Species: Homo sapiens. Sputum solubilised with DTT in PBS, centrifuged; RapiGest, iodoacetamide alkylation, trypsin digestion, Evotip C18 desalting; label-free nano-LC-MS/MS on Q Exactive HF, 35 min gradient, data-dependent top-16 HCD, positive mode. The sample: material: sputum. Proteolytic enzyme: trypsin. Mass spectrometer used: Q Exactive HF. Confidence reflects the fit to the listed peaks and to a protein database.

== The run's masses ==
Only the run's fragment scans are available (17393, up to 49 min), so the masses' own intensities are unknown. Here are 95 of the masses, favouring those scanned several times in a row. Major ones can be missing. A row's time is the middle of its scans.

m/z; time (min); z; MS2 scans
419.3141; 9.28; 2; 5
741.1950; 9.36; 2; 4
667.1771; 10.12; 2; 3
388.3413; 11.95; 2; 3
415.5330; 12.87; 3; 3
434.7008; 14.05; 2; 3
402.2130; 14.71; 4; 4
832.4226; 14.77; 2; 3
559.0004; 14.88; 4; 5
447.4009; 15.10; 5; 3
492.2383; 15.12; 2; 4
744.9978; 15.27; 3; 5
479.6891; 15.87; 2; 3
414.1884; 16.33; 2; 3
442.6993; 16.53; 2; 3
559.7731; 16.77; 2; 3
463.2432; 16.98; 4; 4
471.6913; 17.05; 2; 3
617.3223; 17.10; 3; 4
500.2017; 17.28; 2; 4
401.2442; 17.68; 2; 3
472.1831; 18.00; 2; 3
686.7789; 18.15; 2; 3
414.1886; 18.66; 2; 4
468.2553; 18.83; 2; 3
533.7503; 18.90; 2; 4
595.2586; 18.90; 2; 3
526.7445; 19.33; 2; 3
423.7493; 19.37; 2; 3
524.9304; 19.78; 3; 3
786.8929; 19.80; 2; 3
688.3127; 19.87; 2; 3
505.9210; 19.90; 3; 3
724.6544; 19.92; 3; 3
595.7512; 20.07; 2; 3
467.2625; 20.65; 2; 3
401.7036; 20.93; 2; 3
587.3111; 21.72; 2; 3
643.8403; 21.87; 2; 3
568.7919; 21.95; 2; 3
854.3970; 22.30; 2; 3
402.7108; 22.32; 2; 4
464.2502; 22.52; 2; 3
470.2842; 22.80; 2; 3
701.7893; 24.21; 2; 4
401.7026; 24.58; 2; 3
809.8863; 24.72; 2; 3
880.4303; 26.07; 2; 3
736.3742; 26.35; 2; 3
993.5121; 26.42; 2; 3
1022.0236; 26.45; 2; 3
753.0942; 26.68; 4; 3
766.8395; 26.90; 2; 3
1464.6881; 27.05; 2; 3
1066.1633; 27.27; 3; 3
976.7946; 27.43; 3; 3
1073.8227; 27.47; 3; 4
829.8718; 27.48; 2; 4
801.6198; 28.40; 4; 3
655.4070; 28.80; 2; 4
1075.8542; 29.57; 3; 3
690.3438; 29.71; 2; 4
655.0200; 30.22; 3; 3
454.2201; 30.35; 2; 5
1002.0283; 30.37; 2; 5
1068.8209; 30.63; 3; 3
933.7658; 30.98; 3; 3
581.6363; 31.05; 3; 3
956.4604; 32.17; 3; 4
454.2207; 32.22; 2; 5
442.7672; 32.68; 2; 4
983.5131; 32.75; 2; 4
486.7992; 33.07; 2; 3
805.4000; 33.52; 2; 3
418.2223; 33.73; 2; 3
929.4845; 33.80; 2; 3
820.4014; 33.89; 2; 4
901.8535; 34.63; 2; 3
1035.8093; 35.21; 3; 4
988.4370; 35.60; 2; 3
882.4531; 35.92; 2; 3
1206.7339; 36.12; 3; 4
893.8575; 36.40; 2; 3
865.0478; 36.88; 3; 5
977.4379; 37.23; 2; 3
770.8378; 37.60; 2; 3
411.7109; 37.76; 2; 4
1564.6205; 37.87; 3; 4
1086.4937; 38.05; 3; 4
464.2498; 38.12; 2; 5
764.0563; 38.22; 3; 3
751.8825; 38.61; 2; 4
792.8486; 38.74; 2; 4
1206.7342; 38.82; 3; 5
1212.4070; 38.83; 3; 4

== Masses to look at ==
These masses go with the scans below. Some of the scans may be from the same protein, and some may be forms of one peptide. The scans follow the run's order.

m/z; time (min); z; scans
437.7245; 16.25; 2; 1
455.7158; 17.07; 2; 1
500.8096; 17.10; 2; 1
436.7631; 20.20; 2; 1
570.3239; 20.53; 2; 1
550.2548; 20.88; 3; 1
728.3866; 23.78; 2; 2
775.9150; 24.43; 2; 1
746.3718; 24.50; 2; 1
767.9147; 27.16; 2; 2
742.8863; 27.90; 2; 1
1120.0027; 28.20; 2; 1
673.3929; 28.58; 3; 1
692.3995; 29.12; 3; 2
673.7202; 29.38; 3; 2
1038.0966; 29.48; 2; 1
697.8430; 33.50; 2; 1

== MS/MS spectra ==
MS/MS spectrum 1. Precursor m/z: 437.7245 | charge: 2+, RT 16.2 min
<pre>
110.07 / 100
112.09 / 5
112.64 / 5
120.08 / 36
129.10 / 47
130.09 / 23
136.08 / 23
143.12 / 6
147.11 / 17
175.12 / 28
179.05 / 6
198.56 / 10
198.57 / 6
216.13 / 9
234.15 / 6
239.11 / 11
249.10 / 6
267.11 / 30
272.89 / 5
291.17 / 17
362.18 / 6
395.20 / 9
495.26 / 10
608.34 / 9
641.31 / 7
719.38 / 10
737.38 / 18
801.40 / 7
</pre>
Peak identities:
  110.07 immonium H
  120.08 immonium F
  129.10 y1-H2O
  130.09 y1-NH3
  147.11 y1
  216.13 y2-H2O
  234.15 y2
  239.11 a2
  249.10 b2-H2O
  267.11 b2
  291.17 y3
  362.18 b3-H2O
  495.26 y5
  608.34 y6
  641.31 b6
  719.38 y7-H2O
  737.38 y7
Assignment: HEIGFGSK
Conf.: 99%
Source protein: Parkinson disease protein 7 (PARK7, Q99497)

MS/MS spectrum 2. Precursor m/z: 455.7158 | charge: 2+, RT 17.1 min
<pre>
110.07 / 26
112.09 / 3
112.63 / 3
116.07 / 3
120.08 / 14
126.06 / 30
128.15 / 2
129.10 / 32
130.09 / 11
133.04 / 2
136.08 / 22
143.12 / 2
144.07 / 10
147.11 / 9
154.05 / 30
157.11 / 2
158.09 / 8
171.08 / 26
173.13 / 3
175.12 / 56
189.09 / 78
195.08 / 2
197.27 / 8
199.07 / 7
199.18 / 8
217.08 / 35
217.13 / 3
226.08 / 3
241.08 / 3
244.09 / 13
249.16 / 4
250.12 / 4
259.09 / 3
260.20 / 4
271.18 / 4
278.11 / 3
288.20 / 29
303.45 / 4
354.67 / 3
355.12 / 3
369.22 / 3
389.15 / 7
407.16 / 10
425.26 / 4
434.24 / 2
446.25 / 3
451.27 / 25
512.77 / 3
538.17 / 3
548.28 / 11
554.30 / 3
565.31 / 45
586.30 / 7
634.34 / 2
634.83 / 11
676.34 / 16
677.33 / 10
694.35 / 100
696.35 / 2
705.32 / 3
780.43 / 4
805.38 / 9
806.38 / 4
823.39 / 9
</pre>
Peak identities:
  112.09 immonium R-NH3
  136.08 immonium Y
  157.11 y1-H2O
  158.09 y1-NH3
  175.12 y1
  189.09 a2
  199.07 b2-H2O
  217.08 b2
  226.08 internal EN-H2O
  241.08 internal EE-H2O
  244.09 internal EN
  250.12 internal NY-CO
  259.09 internal EE
  271.18 y2-NH3
  278.11 internal NY
  288.20 y2
  389.15 internal ENY-H2O
  407.16 internal ENY
  434.24 y3-NH3
  451.27 y3
  548.28 y4-NH3
  565.31 y4
  676.34 y5-H2O
  677.33 y5-NH3
  694.35 y5
  805.38 y6-H2O
  823.39 y6
Assignment: SEENYIR
Conf.: 99%
Source protein: Transcobalamin-1 (TCN1, P20061)

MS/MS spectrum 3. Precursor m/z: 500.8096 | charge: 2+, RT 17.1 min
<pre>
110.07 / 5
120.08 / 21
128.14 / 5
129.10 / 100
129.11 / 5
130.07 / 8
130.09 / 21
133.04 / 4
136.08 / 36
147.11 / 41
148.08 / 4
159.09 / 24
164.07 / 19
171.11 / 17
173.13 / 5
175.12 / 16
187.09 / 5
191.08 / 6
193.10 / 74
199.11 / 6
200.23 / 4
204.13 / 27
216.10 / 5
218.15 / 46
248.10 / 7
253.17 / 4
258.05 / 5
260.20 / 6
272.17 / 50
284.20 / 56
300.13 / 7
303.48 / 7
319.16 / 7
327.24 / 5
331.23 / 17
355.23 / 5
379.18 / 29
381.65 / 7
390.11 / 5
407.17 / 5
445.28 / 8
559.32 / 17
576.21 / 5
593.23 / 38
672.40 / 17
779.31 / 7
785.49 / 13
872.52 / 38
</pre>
Peak identities:
  129.10 y1-H2O
  130.09 y1-NH3
  147.11 y1
  199.11 b2-NH3
  260.20 y2
  445.28 y4
  559.32 y5
  672.40 y6
  785.49 y7
  872.52 y8
Assignment: KSLINGQIK
Conf.: 99%
Source protein: Transcobalamin-1 (TCN1, P20061)

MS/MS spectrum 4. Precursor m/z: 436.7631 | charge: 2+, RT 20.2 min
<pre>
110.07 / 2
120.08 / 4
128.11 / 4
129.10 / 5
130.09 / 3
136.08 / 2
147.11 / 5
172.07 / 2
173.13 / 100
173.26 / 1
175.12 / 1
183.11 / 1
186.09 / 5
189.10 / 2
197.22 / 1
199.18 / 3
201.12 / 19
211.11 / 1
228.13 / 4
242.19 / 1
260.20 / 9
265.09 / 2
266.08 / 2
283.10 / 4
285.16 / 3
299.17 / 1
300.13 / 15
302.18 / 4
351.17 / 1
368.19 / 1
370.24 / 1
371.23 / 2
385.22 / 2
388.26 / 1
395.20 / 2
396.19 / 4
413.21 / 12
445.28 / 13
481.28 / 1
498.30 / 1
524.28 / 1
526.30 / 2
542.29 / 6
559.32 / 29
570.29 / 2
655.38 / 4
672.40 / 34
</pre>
Against scan 3, the neutral mass is about 128.09 Da lighter. Shared peaks include scan 3's y1, y2, y4, y5 and y6.
Peak identities:
  129.10 y1-H2O
  130.09 y1-NH3
  147.11 y1
  172.07 internal NG
  173.13 a2
  183.11 b2-H2O
  186.09 internal GQ
  201.12 b2
  228.13 internal IN
  242.19 y2-H2O
  260.20 y2
  285.16 internal ING
  299.17 internal GQI
  300.13 internal NGQ
  370.24 y3-H2O
  371.23 y3-NH3
  388.26 y3
  413.21 internal INGQ
  445.28 y4
  542.29 y5-NH3
  559.32 y5
  655.38 y6-NH3
  672.40 y6
Assignment: SLINGQIK
Conf.: 99%
Source protein: Transcobalamin-1 (TCN1, P20061)

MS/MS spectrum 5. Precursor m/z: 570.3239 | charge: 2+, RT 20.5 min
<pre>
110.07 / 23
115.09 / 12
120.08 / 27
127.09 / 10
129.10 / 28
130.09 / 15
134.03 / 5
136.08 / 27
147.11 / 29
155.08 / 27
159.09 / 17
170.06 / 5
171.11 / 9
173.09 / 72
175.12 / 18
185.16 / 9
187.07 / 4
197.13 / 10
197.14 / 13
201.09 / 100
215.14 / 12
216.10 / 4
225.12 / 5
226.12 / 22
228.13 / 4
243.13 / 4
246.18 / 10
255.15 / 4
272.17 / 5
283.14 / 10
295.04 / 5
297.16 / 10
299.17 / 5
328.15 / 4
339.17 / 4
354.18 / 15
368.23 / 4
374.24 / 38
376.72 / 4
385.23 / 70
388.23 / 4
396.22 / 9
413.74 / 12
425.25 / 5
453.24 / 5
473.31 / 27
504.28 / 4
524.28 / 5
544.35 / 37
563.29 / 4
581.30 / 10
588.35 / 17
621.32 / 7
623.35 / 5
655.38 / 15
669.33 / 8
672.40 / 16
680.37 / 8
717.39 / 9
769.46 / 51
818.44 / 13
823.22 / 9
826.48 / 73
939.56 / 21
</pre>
Peak identities:
  127.09 internal GP-CO
  129.10 y1-H2O
  130.09 y1-NH3
  147.11 y1
  155.08 internal GP
  171.11 internal LG
  173.09 a2
  201.09 b2
  215.14 internal EL-CO
  225.12 internal EL-H2O
  226.12 internal PQ
  228.13 internal AVG
  243.13 internal EL
  246.18 y2
  283.14 internal GPQ
  297.16 internal PQA
  299.17 internal QAV
  354.18 internal GPQA
  374.24 y4
  376.72 y8-NH3^2
  385.23 y8^2
  396.22 internal LGPQ
  413.74 y9^2
  453.24 internal PQAVG
  473.31 y5
  524.28 internal PQAVGA
  544.35 y6
  655.38 y7-NH3
  672.40 y7
  769.46 y8
  826.48 y9
  939.56 y10
Assignment: AELGPQAVGAVK
Conf.: 99%
Source protein: Secretoglobin family 3A member 1 (SCGB3A1, Q96QR1)

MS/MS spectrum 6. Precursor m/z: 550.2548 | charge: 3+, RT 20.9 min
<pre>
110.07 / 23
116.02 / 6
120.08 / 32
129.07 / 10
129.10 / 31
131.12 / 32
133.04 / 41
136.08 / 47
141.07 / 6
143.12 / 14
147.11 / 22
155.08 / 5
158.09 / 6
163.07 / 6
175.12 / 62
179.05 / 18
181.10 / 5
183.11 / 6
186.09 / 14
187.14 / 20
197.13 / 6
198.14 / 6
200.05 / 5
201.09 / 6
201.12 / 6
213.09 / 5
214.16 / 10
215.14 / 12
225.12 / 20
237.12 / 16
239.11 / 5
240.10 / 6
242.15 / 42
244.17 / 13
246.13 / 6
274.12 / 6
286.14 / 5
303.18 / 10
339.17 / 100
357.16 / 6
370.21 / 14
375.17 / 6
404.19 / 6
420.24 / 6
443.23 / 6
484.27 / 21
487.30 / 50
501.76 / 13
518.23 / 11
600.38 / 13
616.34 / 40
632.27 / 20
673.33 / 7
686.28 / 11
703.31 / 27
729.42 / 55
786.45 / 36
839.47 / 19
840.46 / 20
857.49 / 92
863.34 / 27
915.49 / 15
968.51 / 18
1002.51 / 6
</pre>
Peak identities:
  133.04 immonium C(cam)
  158.09 y1-NH3
  175.12 y1
  187.14 a2
  197.13 b2-H2O
  215.14 b2
  357.16 b3-H2O
  375.17 b3
  404.19 y3
  518.23 y4
  632.27 y5
  673.33 b6
  686.28 y6-NH3
  703.31 y6
  863.34 y7
Assignment: ITC[Carbamidomethyl]IQGLC[Carbamidomethyl]ANNNDR
Conf.: 99%
Source protein: Transcobalamin-1 (TCN1, P20061)

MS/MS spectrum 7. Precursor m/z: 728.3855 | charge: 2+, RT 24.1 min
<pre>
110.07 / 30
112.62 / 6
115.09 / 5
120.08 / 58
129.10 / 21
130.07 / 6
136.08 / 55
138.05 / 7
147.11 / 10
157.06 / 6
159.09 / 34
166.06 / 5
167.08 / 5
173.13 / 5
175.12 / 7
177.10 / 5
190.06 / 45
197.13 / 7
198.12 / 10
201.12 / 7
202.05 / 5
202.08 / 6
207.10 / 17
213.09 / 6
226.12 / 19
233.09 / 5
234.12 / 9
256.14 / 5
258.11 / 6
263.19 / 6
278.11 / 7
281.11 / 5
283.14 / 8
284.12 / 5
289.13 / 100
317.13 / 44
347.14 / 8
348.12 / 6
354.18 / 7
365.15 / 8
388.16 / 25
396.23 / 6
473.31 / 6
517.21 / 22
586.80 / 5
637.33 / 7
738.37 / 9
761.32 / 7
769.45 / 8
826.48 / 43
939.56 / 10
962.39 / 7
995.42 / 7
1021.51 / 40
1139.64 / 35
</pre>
Compared with scan 5, this peptide measures about 316.12 Da heavier. Shared peaks include that scan's y1, y5, y8, y9 and y10. Shifted by that mass: that scan's b2 to 517.21 (b4 here).
Peak identities:
  129.10 y1-H2O
  147.11 y1
  190.06 a1
  198.12 internal PQ-CO
  226.12 internal PQ
  283.14 internal GPQ
  289.13 a2
  317.13 b2
  354.18 internal GPQA
  388.16 b3
  396.23 internal LGPQ
  473.31 y5
  517.21 b4
  769.45 y8
  826.48 y9
  939.56 y10
  1139.64 y12
Assignment: [Carbamidomethyl]-C[Carbamidomethyl]VAELGPQAVGAVK
Conf.: 70%
Source protein: Secretoglobin family 3A member 1 (SCGB3A1, Q96QR1), if the peptide is right

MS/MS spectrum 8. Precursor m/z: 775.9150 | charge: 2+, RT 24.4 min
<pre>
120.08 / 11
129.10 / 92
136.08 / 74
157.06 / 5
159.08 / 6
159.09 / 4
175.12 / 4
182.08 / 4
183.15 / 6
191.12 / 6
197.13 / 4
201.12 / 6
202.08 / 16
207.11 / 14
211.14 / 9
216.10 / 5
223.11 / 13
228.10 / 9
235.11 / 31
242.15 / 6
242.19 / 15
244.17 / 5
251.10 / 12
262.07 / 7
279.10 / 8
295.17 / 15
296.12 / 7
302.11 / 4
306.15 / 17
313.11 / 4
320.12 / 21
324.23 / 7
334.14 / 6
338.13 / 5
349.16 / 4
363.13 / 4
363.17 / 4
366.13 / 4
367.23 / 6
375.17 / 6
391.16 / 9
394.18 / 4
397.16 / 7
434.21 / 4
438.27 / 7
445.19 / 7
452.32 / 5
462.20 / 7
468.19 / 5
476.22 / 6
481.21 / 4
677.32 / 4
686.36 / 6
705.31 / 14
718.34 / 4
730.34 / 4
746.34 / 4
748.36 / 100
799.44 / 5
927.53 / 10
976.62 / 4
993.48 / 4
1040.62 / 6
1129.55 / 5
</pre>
Peak identities:
  136.08 immonium Y
  182.08 y1
  242.19 b2
  279.10 y2-NH3
  296.12 y2
  366.13 y3-NH3
  452.32 b4
  927.53 b8
  976.62 b9-CH4SO
  1040.62 b9
Assignment: LKPLLNTM[Oxidation]IQSNY
Conf.: 85%
Source protein: Transcobalamin-1 (TCN1, P20061)

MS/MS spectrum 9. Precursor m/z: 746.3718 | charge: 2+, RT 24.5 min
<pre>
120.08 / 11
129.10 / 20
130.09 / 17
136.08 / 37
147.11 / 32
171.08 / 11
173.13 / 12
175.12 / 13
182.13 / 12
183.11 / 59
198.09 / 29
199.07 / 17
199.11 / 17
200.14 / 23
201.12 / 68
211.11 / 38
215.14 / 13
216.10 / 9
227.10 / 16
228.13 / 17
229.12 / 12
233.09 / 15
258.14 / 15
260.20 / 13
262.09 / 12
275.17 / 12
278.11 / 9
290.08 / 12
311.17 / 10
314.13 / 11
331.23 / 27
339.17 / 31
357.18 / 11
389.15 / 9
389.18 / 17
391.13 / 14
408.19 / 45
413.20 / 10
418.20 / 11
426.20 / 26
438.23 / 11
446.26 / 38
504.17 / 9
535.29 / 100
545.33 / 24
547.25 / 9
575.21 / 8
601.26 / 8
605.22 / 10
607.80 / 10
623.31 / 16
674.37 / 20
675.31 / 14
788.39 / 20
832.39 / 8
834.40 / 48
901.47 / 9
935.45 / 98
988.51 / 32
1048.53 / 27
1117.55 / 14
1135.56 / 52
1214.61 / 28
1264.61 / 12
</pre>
Peak identities:
  129.10 y1-H2O
  130.09 y1-NH3
  147.11 y1
  198.09 internal QS-H2O
  200.14 internal VQ-CO
  201.12 a2
  211.11 b2-H2O
  215.14 internal LT
  216.10 internal QS
  228.13 internal VQ
  229.12 b2
  260.20 y2
  262.09 internal TC[Carbamidomethyl]
  290.08 internal C[Carbamidomethyl]E
  331.23 y3
  339.17 b3-H2O
  357.18 b3
  389.15 internal C[Carbamidomethyl]EV
  391.13 internal TC[Carbamidomethyl]E
  426.20 b4-H2O
  446.26 y4
  504.17 internal C[Carbamidomethyl]EVD
  545.33 y5
  623.31 y11-H2O^2
  674.37 y6
  834.40 y7
  935.45 y8
  1048.53 y9
  1117.55 y10-H2O
  1135.56 y10
Assignment: Q[Deamidated]VQSLTC[Carbamidomethyl]EVDALK
Conf.: 80%
Runners-up: QVQ[Deamidated]SLTC[Carbamidomethyl]EVDALK 15%
The site of the modification is ambiguous.
Source protein: Vimentin (VIM, P08670)

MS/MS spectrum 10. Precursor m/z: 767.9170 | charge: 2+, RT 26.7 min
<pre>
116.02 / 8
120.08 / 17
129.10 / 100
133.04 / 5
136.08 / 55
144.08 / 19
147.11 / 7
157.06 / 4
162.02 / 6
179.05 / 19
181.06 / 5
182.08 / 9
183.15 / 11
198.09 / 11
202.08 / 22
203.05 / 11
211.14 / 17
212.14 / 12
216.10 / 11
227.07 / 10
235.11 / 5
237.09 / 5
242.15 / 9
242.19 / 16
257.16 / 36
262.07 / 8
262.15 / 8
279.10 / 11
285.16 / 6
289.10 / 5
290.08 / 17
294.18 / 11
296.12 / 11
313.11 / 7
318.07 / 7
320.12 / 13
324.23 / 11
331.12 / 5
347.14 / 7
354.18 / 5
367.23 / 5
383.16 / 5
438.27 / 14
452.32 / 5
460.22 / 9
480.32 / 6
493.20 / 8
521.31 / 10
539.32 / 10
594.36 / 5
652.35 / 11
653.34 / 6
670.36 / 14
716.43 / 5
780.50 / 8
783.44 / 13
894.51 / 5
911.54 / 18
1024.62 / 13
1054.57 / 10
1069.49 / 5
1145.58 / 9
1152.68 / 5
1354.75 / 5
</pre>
Compared with scan 8, the neutral mass is about 16.00 Da lighter. Recurring here: scan 8's b2, b4, y1 and y2. Shifted by that mass: that scan's b8 to 911.54, b9 to 1024.62.
Peak identities:
  136.08 immonium Y
  182.08 y1
  242.19 b2
  279.10 y2-NH3
  296.12 y2
  324.23 internal PLL
  347.14 internal NTM
  383.16 y3
  438.27 internal PLLN
  452.32 b4
  460.22 internal LNTM
  493.20 y4-H2O
  539.32 internal PLLNT
  670.36 internal PLLNTM
  780.50 b7
  894.51 b8-NH3
  911.54 b8
  1024.62 b9
  1152.68 b10
Assignment: LKPLLNTMIQSNY
Conf.: 99%
Source protein: Transcobalamin-1 (TCN1, P20061)

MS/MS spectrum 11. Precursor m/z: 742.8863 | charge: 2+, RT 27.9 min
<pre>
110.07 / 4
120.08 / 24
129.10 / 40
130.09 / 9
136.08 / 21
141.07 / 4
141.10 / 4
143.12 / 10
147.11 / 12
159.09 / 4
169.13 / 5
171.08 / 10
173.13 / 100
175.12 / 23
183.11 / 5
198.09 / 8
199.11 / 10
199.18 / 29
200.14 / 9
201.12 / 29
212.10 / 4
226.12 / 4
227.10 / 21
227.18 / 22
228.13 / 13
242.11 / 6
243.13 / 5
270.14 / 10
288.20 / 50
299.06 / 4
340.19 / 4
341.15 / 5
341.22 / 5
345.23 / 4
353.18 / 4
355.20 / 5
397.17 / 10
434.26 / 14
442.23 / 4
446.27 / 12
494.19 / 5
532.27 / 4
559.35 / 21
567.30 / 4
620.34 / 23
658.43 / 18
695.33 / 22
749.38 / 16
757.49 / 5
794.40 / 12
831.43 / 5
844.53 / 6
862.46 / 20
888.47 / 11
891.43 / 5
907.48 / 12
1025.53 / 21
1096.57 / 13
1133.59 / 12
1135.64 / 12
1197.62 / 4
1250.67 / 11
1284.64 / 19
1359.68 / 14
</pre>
Peak identities:
  129.10 y1-H2O
  130.09 y1-NH3
  136.08 immonium Y
  147.11 y1
  159.09 immonium W
  173.13 a2
  183.11 b2-H2O
  201.12 b2
  270.14 b3-H2O
  434.26 y4
  442.23 b5-H2O
  620.34 y5
  749.38 y6
  862.46 y7
  1025.53 y8
  1096.57 y9
  1197.62 y10
  1284.64 y11
Assignment: SISTAYLQ[Deamidated]WSSLK
Conf.: 99%
Source protein: Immunoglobulin heavy variable 5-51 (IGHV5-51, A0A0C4DH38) (or a close relative)

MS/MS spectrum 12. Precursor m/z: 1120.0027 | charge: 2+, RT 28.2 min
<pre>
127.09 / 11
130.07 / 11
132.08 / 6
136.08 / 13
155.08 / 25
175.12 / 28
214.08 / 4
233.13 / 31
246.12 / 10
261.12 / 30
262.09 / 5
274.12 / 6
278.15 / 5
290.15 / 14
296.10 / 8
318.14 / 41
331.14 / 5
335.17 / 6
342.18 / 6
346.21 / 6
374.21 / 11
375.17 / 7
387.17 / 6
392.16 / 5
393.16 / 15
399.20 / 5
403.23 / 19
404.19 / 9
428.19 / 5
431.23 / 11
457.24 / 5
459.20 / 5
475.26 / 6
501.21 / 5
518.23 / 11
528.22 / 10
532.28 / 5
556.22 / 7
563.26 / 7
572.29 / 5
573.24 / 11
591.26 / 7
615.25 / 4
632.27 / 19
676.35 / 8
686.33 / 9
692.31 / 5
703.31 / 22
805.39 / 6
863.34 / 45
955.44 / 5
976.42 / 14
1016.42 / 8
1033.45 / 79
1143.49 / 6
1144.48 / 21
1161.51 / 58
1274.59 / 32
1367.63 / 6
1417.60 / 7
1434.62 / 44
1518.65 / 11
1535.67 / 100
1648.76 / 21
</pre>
Relative to scan 6, the neutral mass is about 590.25 Da heavier. The peaks in common include scan 6's y1, y3, y4, y5, y6 and y7. Shifted by that mass: scan 6's b2 to 805.39 (b7 here).
Peak identities:
  127.09 internal GP-CO
  136.08 immonium Y
  155.08 internal GP
  175.12 y1
  233.13 internal PY-CO
  246.12 a2
  261.12 internal PY
  262.09 internal TC[Carbamidomethyl]
  274.12 b2
  290.15 y2
  318.14 internal GPY
  331.14 b3
  374.21 internal PYI
  375.17 internal ITC[Carbamidomethyl]
  387.17 y3-NH3
  404.19 y3
  428.19 b4
  431.23 internal GPYI
  459.20 internal C[Carbamidomethyl]IQG
  475.26 internal PYIT
  501.21 y4-NH3
  518.23 y4
  563.26 a5
  573.24 b5-H2O
  591.26 b5
  615.25 y5-NH3
  632.27 y5
  686.33 b6-H2O
  703.31 y6
  805.39 b7
  863.34 y7
  976.42 y8
  1016.42 y9-NH3
  1033.45 y9
  1143.49 y10-H2O
  1144.48 y10-NH3
  1161.51 y10
  1274.59 y11
  1417.60 y12-NH3
  1434.62 y12
  1518.65 y13-NH3
  1535.67 y13
  1648.76 y14
Assignment: SWGPYITC[Carbamidomethyl]IQGLC[Carbamidomethyl]ANNNDR
Conf.: 99%
Source protein: Transcobalamin-1 (TCN1, P20061)

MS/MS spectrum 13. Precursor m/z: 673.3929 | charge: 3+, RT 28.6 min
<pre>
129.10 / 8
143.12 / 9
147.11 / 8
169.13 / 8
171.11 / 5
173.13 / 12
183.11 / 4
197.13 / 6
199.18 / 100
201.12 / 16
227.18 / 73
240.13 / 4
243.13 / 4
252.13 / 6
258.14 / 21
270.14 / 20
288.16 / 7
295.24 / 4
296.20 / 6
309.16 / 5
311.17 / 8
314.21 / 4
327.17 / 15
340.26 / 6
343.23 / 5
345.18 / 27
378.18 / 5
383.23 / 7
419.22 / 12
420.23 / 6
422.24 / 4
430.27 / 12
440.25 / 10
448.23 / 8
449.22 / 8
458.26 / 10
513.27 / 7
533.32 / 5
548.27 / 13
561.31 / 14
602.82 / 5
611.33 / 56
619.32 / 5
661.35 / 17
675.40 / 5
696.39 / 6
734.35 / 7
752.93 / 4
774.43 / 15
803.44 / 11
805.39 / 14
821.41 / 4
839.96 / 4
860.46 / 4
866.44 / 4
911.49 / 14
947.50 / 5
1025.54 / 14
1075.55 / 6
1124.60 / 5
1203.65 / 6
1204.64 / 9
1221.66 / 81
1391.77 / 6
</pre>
Peak identities:
  129.10 y1-H2O
  143.12 internal LG-CO
  147.11 y1
  169.13 internal PV-CO
  171.11 internal LG
  173.13 internal LS-CO
  183.11 internal LS-H2O
  197.13 internal PV
  199.18 a2
  201.12 internal LS
  227.18 b2
  243.13 internal IE
  258.14 y2-NH3
  270.14 internal LSS-H2O
  288.16 internal LSS
  296.20 internal LLS-H2O
  311.17 internal PVN
  314.21 internal LLS
  340.26 b3
  345.18 y3-NH3
  419.22 y4
  448.23 internal PVNH
  513.27 y9^2
  548.27 y5
  561.31 internal PVNHL
  602.82 y11-NH3^2
  611.33 y11^2
  661.35 y6
  696.39 y13^2
  752.93 y14^2
  774.43 y7
  839.96 y16^2
  911.49 y8
  1025.54 y9
  1124.60 y10
  1203.65 y11-H2O
  1204.64 y11-NH3
  1221.66 y11
  1391.77 y13
Assignment: LLLSSLGIPVNHLIEGSQK
Conf.: 99%
Source protein: Secretoglobin family 3A member 1 (SCGB3A1, Q96QR1)

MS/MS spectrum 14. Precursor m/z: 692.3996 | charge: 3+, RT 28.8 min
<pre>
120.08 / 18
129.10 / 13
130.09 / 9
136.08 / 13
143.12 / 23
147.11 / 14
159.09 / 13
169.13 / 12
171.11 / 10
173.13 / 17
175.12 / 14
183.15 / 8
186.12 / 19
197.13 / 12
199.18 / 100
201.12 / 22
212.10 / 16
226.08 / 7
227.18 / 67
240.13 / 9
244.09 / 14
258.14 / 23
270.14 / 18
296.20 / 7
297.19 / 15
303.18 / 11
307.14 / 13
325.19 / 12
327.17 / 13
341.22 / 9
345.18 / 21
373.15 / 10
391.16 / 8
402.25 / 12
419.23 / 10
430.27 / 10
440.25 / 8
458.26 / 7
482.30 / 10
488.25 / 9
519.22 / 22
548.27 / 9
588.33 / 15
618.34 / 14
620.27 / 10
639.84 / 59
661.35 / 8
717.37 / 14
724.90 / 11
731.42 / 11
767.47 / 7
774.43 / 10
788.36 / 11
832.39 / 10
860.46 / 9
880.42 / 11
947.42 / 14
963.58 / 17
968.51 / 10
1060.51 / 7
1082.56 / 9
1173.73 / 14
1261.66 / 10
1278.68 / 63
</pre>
Against scan 13, the neutral mass is about 57.02 Da heavier. Recurring here: scan 13's b2, y1, y4, y5, y6 and y7. Moved by the same mass, divided by the ion's charge: scan 13's y8 to 968.51, y9 to 1082.56, y11 to 1278.68, y11^2 to 639.84, y13^2 to 724.90.
Peak identities:
  129.10 y1-H2O
  130.09 y1-NH3
  143.12 internal LG-CO
  147.11 y1
  169.13 internal PV-CO
  171.11 internal LG
  173.13 internal LS-CO
  197.13 internal PV
  199.18 a2
  201.12 internal LS
  227.18 b2
  258.14 y2-NH3
  345.18 y3-NH3
  419.23 y4
  548.27 y5
  618.34 internal PVNH[Carbamidomethyl]L
  639.84 y11^2
  661.35 y6
  724.90 y13^2
  731.42 internal PVNH[Carbamidomethyl]LI
  774.43 y7
  968.51 y8
  1082.56 y9
  1261.66 y11-NH3
  1278.68 y11
Assignment: LLLSSLGIPVNH[Carbamidomethyl]LIEGSQK
Conf.: 90%
Source protein: Secretoglobin family 3A member 1 (SCGB3A1, Q96QR1)

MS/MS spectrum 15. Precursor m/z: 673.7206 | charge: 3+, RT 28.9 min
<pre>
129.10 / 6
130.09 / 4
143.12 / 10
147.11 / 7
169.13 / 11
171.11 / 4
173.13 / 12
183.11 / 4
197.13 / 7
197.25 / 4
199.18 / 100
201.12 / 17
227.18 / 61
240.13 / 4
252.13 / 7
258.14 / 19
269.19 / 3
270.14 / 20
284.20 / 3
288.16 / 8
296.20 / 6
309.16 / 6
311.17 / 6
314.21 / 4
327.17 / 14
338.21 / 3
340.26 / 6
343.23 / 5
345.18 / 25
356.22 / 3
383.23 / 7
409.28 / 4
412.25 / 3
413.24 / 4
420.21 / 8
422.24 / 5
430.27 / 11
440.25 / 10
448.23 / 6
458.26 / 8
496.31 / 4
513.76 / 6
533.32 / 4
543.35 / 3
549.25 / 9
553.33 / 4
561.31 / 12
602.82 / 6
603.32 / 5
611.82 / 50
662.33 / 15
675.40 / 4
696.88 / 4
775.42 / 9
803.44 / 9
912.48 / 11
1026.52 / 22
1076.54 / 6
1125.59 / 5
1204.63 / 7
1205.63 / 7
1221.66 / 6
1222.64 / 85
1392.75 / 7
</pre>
Compared with scan 13, the neutral mass is about 0.98 Da heavier. Recurring here: that scan's b2, b3 and y1. Shifted by that mass: that scan's y4 to 420.21, y5 to 549.25, y6 to 662.33, y7 to 775.42, y8 to 912.48.
Peak identities:
  129.10 y1-H2O
  130.09 y1-NH3
  143.12 internal LG-CO
  147.11 y1
  169.13 internal PV-CO
  171.11 internal LG
  173.13 internal LS-CO
  183.11 internal LS-H2O
  197.13 internal PV
  199.18 a2
  201.12 internal LS
  227.18 b2
  258.14 y2-H2O
  270.14 internal LSS-H2O
  284.20 internal LGI
  288.16 internal LSS
  296.20 internal LLS-H2O
  311.17 internal PVN
  314.21 internal LLS
  338.21 internal LIE-H2O
  340.26 b3
  345.18 y3-H2O
  356.22 internal LIE
  409.28 b4-H2O
  413.24 internal LIEG
  420.21 y4
  448.23 y8-NH3^2
  496.31 b5-H2O
  513.76 y9^2
  549.25 y5
  561.31 internal PVNHL
  602.82 y11-H2O^2
  611.82 y11^2
  662.33 y6
  696.88 y13^2
  775.42 y7
  912.48 y8
  1026.52 y9
  1125.59 y10
  1204.63 y11-H2O
  1205.63 y11-NH3
  1222.64 y11
  1392.75 y13
Assignment: LLLSSLGIPVNHLIEGSQ[Deamidated]K
Conf.: 95%
Source protein: Secretoglobin family 3A member 1 (SCGB3A1, Q96QR1)

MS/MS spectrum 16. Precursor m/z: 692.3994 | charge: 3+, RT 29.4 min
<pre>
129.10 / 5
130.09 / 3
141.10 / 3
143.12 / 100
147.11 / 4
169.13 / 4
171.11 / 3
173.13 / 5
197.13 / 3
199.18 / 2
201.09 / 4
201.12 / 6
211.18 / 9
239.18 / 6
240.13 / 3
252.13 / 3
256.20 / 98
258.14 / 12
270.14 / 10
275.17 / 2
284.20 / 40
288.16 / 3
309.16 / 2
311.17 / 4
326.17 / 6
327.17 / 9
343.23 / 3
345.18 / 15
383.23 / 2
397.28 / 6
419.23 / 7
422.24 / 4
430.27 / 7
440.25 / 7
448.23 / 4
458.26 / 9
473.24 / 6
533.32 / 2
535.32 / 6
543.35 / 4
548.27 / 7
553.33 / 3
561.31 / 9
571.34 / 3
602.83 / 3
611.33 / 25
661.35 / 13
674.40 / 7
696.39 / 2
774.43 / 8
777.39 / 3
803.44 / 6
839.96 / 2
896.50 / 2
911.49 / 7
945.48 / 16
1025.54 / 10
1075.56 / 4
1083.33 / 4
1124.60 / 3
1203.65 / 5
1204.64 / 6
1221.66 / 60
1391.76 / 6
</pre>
The same precursor as scan 14. A modification may sit on another residue here, which would move the fragments between the two sites. Recurring here: scan 14's y1, y4, y5, y6 and y7.
Peak identities:
  129.10 y1-H2O
  130.09 y1-NH3
  143.12 a1
  147.11 y1
  169.13 internal PV-CO
  171.11 b1
  173.13 internal LS-CO
  197.13 internal PV
  201.12 internal LS
  256.20 a2
  258.14 y2-NH3
  270.14 internal LSS-H2O
  275.17 y2
  284.20 b2
  288.16 internal LSS
  311.17 internal PVN
  345.18 y3-NH3
  397.28 b3
  419.23 y4
  448.23 internal PVNH
  543.35 a5
  548.27 y5
  553.33 b5-H2O
  561.31 internal PVNHL
  571.34 b5
  602.83 y11-NH3^2
  611.33 y11^2
  661.35 y6
  674.40 internal PVNHLI
  696.39 y13^2
  774.43 y7
  839.96 y16^2
  896.50 y17^2
  911.49 y8
  1025.54 y9
  1124.60 y10
  1203.65 y11-H2O
  1204.64 y11-NH3
  1221.66 y11
  1391.76 y13
Assignment: [Carbamidomethyl]-LLLSSLGIPVNHLIEGSQK
Conf.: 90%
Source protein: Secretoglobin family 3A member 1 (SCGB3A1, Q96QR1)

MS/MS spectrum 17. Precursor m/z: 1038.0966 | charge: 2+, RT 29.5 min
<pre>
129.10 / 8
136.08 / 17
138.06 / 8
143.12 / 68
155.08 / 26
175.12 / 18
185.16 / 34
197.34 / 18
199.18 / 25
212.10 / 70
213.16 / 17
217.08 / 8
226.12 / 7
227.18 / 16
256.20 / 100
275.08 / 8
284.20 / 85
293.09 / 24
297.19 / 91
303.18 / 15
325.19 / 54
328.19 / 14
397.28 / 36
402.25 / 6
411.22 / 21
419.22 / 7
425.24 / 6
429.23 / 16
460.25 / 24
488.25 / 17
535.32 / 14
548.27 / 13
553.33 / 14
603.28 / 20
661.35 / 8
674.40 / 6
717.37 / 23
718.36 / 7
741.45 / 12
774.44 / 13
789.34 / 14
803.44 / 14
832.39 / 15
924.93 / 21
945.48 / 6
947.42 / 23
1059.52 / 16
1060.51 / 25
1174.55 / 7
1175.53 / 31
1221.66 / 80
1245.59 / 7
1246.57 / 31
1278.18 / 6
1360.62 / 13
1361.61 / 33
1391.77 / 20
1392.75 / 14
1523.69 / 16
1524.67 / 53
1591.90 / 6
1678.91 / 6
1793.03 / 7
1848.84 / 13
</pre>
Same neutral mass as scan 14, at another charge. A modification may sit on another residue here, which would move the fragments between the two sites. The peaks in common include that scan's y4, y5, y6 and y7.
Peak identities:
  129.10 y1-H2O
  143.12 a1
  256.20 a2
  284.20 b2
  397.28 b3
  419.22 y4
  548.27 y5
  553.33 b5-H2O
  661.35 y6
  674.40 internal PVNHLI
  741.45 b7
  774.44 y7
  1221.66 y11
  1391.77 y13
  1678.91 y16
Assignment: [Carbamidomethyl]-LLLSSLGIPVNHLIEGSQK
Conf.: 70%
Source protein: Secretoglobin family 3A member 1 (SCGB3A1, Q96QR1), if the peptide is right

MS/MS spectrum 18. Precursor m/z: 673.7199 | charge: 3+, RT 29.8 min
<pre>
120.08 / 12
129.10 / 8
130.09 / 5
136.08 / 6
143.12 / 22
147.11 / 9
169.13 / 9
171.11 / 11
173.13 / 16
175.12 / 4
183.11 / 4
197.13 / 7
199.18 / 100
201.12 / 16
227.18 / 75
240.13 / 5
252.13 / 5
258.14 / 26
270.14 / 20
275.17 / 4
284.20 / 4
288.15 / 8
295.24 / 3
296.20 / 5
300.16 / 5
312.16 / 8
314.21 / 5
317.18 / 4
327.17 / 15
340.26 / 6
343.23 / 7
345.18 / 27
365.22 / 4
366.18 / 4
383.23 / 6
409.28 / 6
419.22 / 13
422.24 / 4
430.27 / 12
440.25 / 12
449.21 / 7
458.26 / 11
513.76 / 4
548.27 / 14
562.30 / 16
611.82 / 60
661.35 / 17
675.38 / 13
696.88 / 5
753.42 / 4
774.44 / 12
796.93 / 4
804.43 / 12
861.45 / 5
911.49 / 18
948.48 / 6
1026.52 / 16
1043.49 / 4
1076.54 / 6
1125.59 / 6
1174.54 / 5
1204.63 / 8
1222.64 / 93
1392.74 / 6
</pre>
The same precursor as scan 15. A modification may sit on another residue here, which would move the fragments between the two sites. Shared peaks include scan 15's y1, y9, y9^2, y10, y11, y11^2, y13 and y13^2.
Peak identities:
  129.10 y1-H2O
  130.09 y1-NH3
  143.12 internal LG-CO
  147.11 y1
  169.13 internal PV-CO
  171.11 internal LG
  173.13 internal LS-CO
  183.11 internal LS-H2O
  197.13 internal PV
  199.18 a2
  201.12 internal LS
  227.18 b2
  258.14 y2-NH3
  270.14 internal LSS-H2O
  275.17 y2
  284.20 internal LGI
  288.15 internal LSS
  296.20 internal LLS-H2O
  300.16 internal IEG
  312.16 internal PVN[Deamidated]
  314.21 internal LLS
  340.26 b3
  345.18 y3-NH3
  366.18 internal N[Deamidated]HL
  409.28 b4-H2O
  419.22 y4
  449.21 internal PVN[Deamidated]H
  513.76 y9^2
  548.27 y5
  562.30 internal PVN[Deamidated]HL
  611.82 y11^2
  661.35 y6
  675.38 internal PVN[Deamidated]HLI
  696.88 y13^2
  753.42 y14^2
  774.44 y7
  796.93 y15^2
  911.49 y8
  1026.52 y9
  1125.59 y10
  1204.63 y11-H2O
  1222.64 y11
  1392.74 y13
Assignment: LLLSSLGIPVN[Deamidated]HLIEGSQK
Conf.: 99%
Source protein: Secretoglobin family 3A member 1 (SCGB3A1, Q96QR1)

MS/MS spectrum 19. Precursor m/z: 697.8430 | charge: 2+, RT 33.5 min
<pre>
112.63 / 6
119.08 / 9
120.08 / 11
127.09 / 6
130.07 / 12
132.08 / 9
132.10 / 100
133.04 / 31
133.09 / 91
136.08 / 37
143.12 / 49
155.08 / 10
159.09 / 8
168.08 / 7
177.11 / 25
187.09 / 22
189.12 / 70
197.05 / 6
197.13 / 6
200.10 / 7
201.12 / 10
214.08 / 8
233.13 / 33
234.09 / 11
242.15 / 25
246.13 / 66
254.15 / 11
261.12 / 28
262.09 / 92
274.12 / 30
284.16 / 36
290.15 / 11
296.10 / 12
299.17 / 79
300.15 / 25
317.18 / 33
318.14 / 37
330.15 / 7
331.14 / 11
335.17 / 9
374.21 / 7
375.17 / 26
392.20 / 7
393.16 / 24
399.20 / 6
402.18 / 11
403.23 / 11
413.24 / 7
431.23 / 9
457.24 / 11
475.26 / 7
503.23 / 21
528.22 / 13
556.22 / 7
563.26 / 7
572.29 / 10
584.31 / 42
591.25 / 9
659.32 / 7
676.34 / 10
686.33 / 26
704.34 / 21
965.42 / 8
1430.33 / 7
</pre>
Against scan 12, the neutral mass is about 844.32 Da lighter. Recurring here: scan 12's b2, b3 and b5. Shifted by that mass: that scan's y8 to 132.10 (y1 here), y9 to 189.12 (y2 here), y10 to 317.18 (y3 here).
Peak identities:
  132.10 y1
  133.04 immonium C(cam)
  136.08 immonium Y
  159.09 immonium W
  189.12 y2
  246.13 a2
  274.12 b2
  299.17 y3-H2O
  300.15 y3-NH3
  317.18 y3
  318.14 internal GPY
  331.14 b3
  374.21 internal PYI
  375.17 internal ITC[Carbamidomethyl]
  402.18 internal C[Carbamidomethyl]IQ
  413.24 y4-NH3
  431.23 internal GPYI
  475.26 internal PYIT
  503.23 internal TC[Carbamidomethyl]IQ
  563.26 a5
  591.25 b5
  676.34 a6
  686.33 b6-H2O
  704.34 b6
  965.42 b8
Assignment: SWGPYITC[Carbamidomethyl]IQGL
Conf.: 99%
Source protein: Transcobalamin-1 (TCN1, P20061)

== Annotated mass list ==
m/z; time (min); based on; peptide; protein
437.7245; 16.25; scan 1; HEIGFGSK; PARK7
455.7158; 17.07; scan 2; SEENYIR; TCN1
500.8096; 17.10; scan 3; KSLINGQIK; TCN1
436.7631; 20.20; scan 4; SLINGQIK; TCN1
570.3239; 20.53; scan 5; AELGPQAVGAVK; SCGB3A1
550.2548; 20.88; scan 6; ITC[Carbamidomethyl]IQGLC[Carbamidomethyl]ANNNDR; TCN1
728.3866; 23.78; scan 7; [Carbamidomethyl]-C[Carbamidomethyl]VAELGPQAVGAVK (uncertain); SCGB3A1, if the peptide is right
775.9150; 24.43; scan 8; LKPLLNTM[Oxidation]IQSNY; TCN1
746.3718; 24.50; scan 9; Q[Deamidated]VQSLTC[Carbamidomethyl]EVDALK (site uncertain); VIM
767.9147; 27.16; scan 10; LKPLLNTMIQSNY; TCN1
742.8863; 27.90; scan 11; SISTAYLQ[Deamidated]WSSLK; IGHV5-51 (or a close relative)
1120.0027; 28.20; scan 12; SWGPYITC[Carbamidomethyl]IQGLC[Carbamidomethyl]ANNNDR; TCN1
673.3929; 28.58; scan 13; LLLSSLGIPVNHLIEGSQK; SCGB3A1
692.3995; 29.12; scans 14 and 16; LLLSSLGIPVNH[Carbamidomethyl]LIEGSQK; SCGB3A1
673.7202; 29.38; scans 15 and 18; LLLSSLGIPVN[Deamidated]HLIEGSQK; SCGB3A1
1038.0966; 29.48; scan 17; [Carbamidomethyl]-LLLSSLGIPVNHLIEGSQK (uncertain); SCGB3A1, if the peptide is right
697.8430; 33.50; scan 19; SWGPYITC[Carbamidomethyl]IQGL; TCN1

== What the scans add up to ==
- Scans 2, 3, 4, 6, 8, 10, 12 and 19: 7 peptides of Transcobalamin-1 (TCN1, P20061). These scans cover residues 29-48, 200-208 and 381-399 of its 433 residues.
- Scans 5, 13, 14, 15, 16 and 18: 2 peptides of Secretoglobin family 3A member 1 (SCGB3A1, Q96QR1). These scans cover residues 59-77 and 80-91 of its 104 residues. Scans 7 and 17 may belong here too.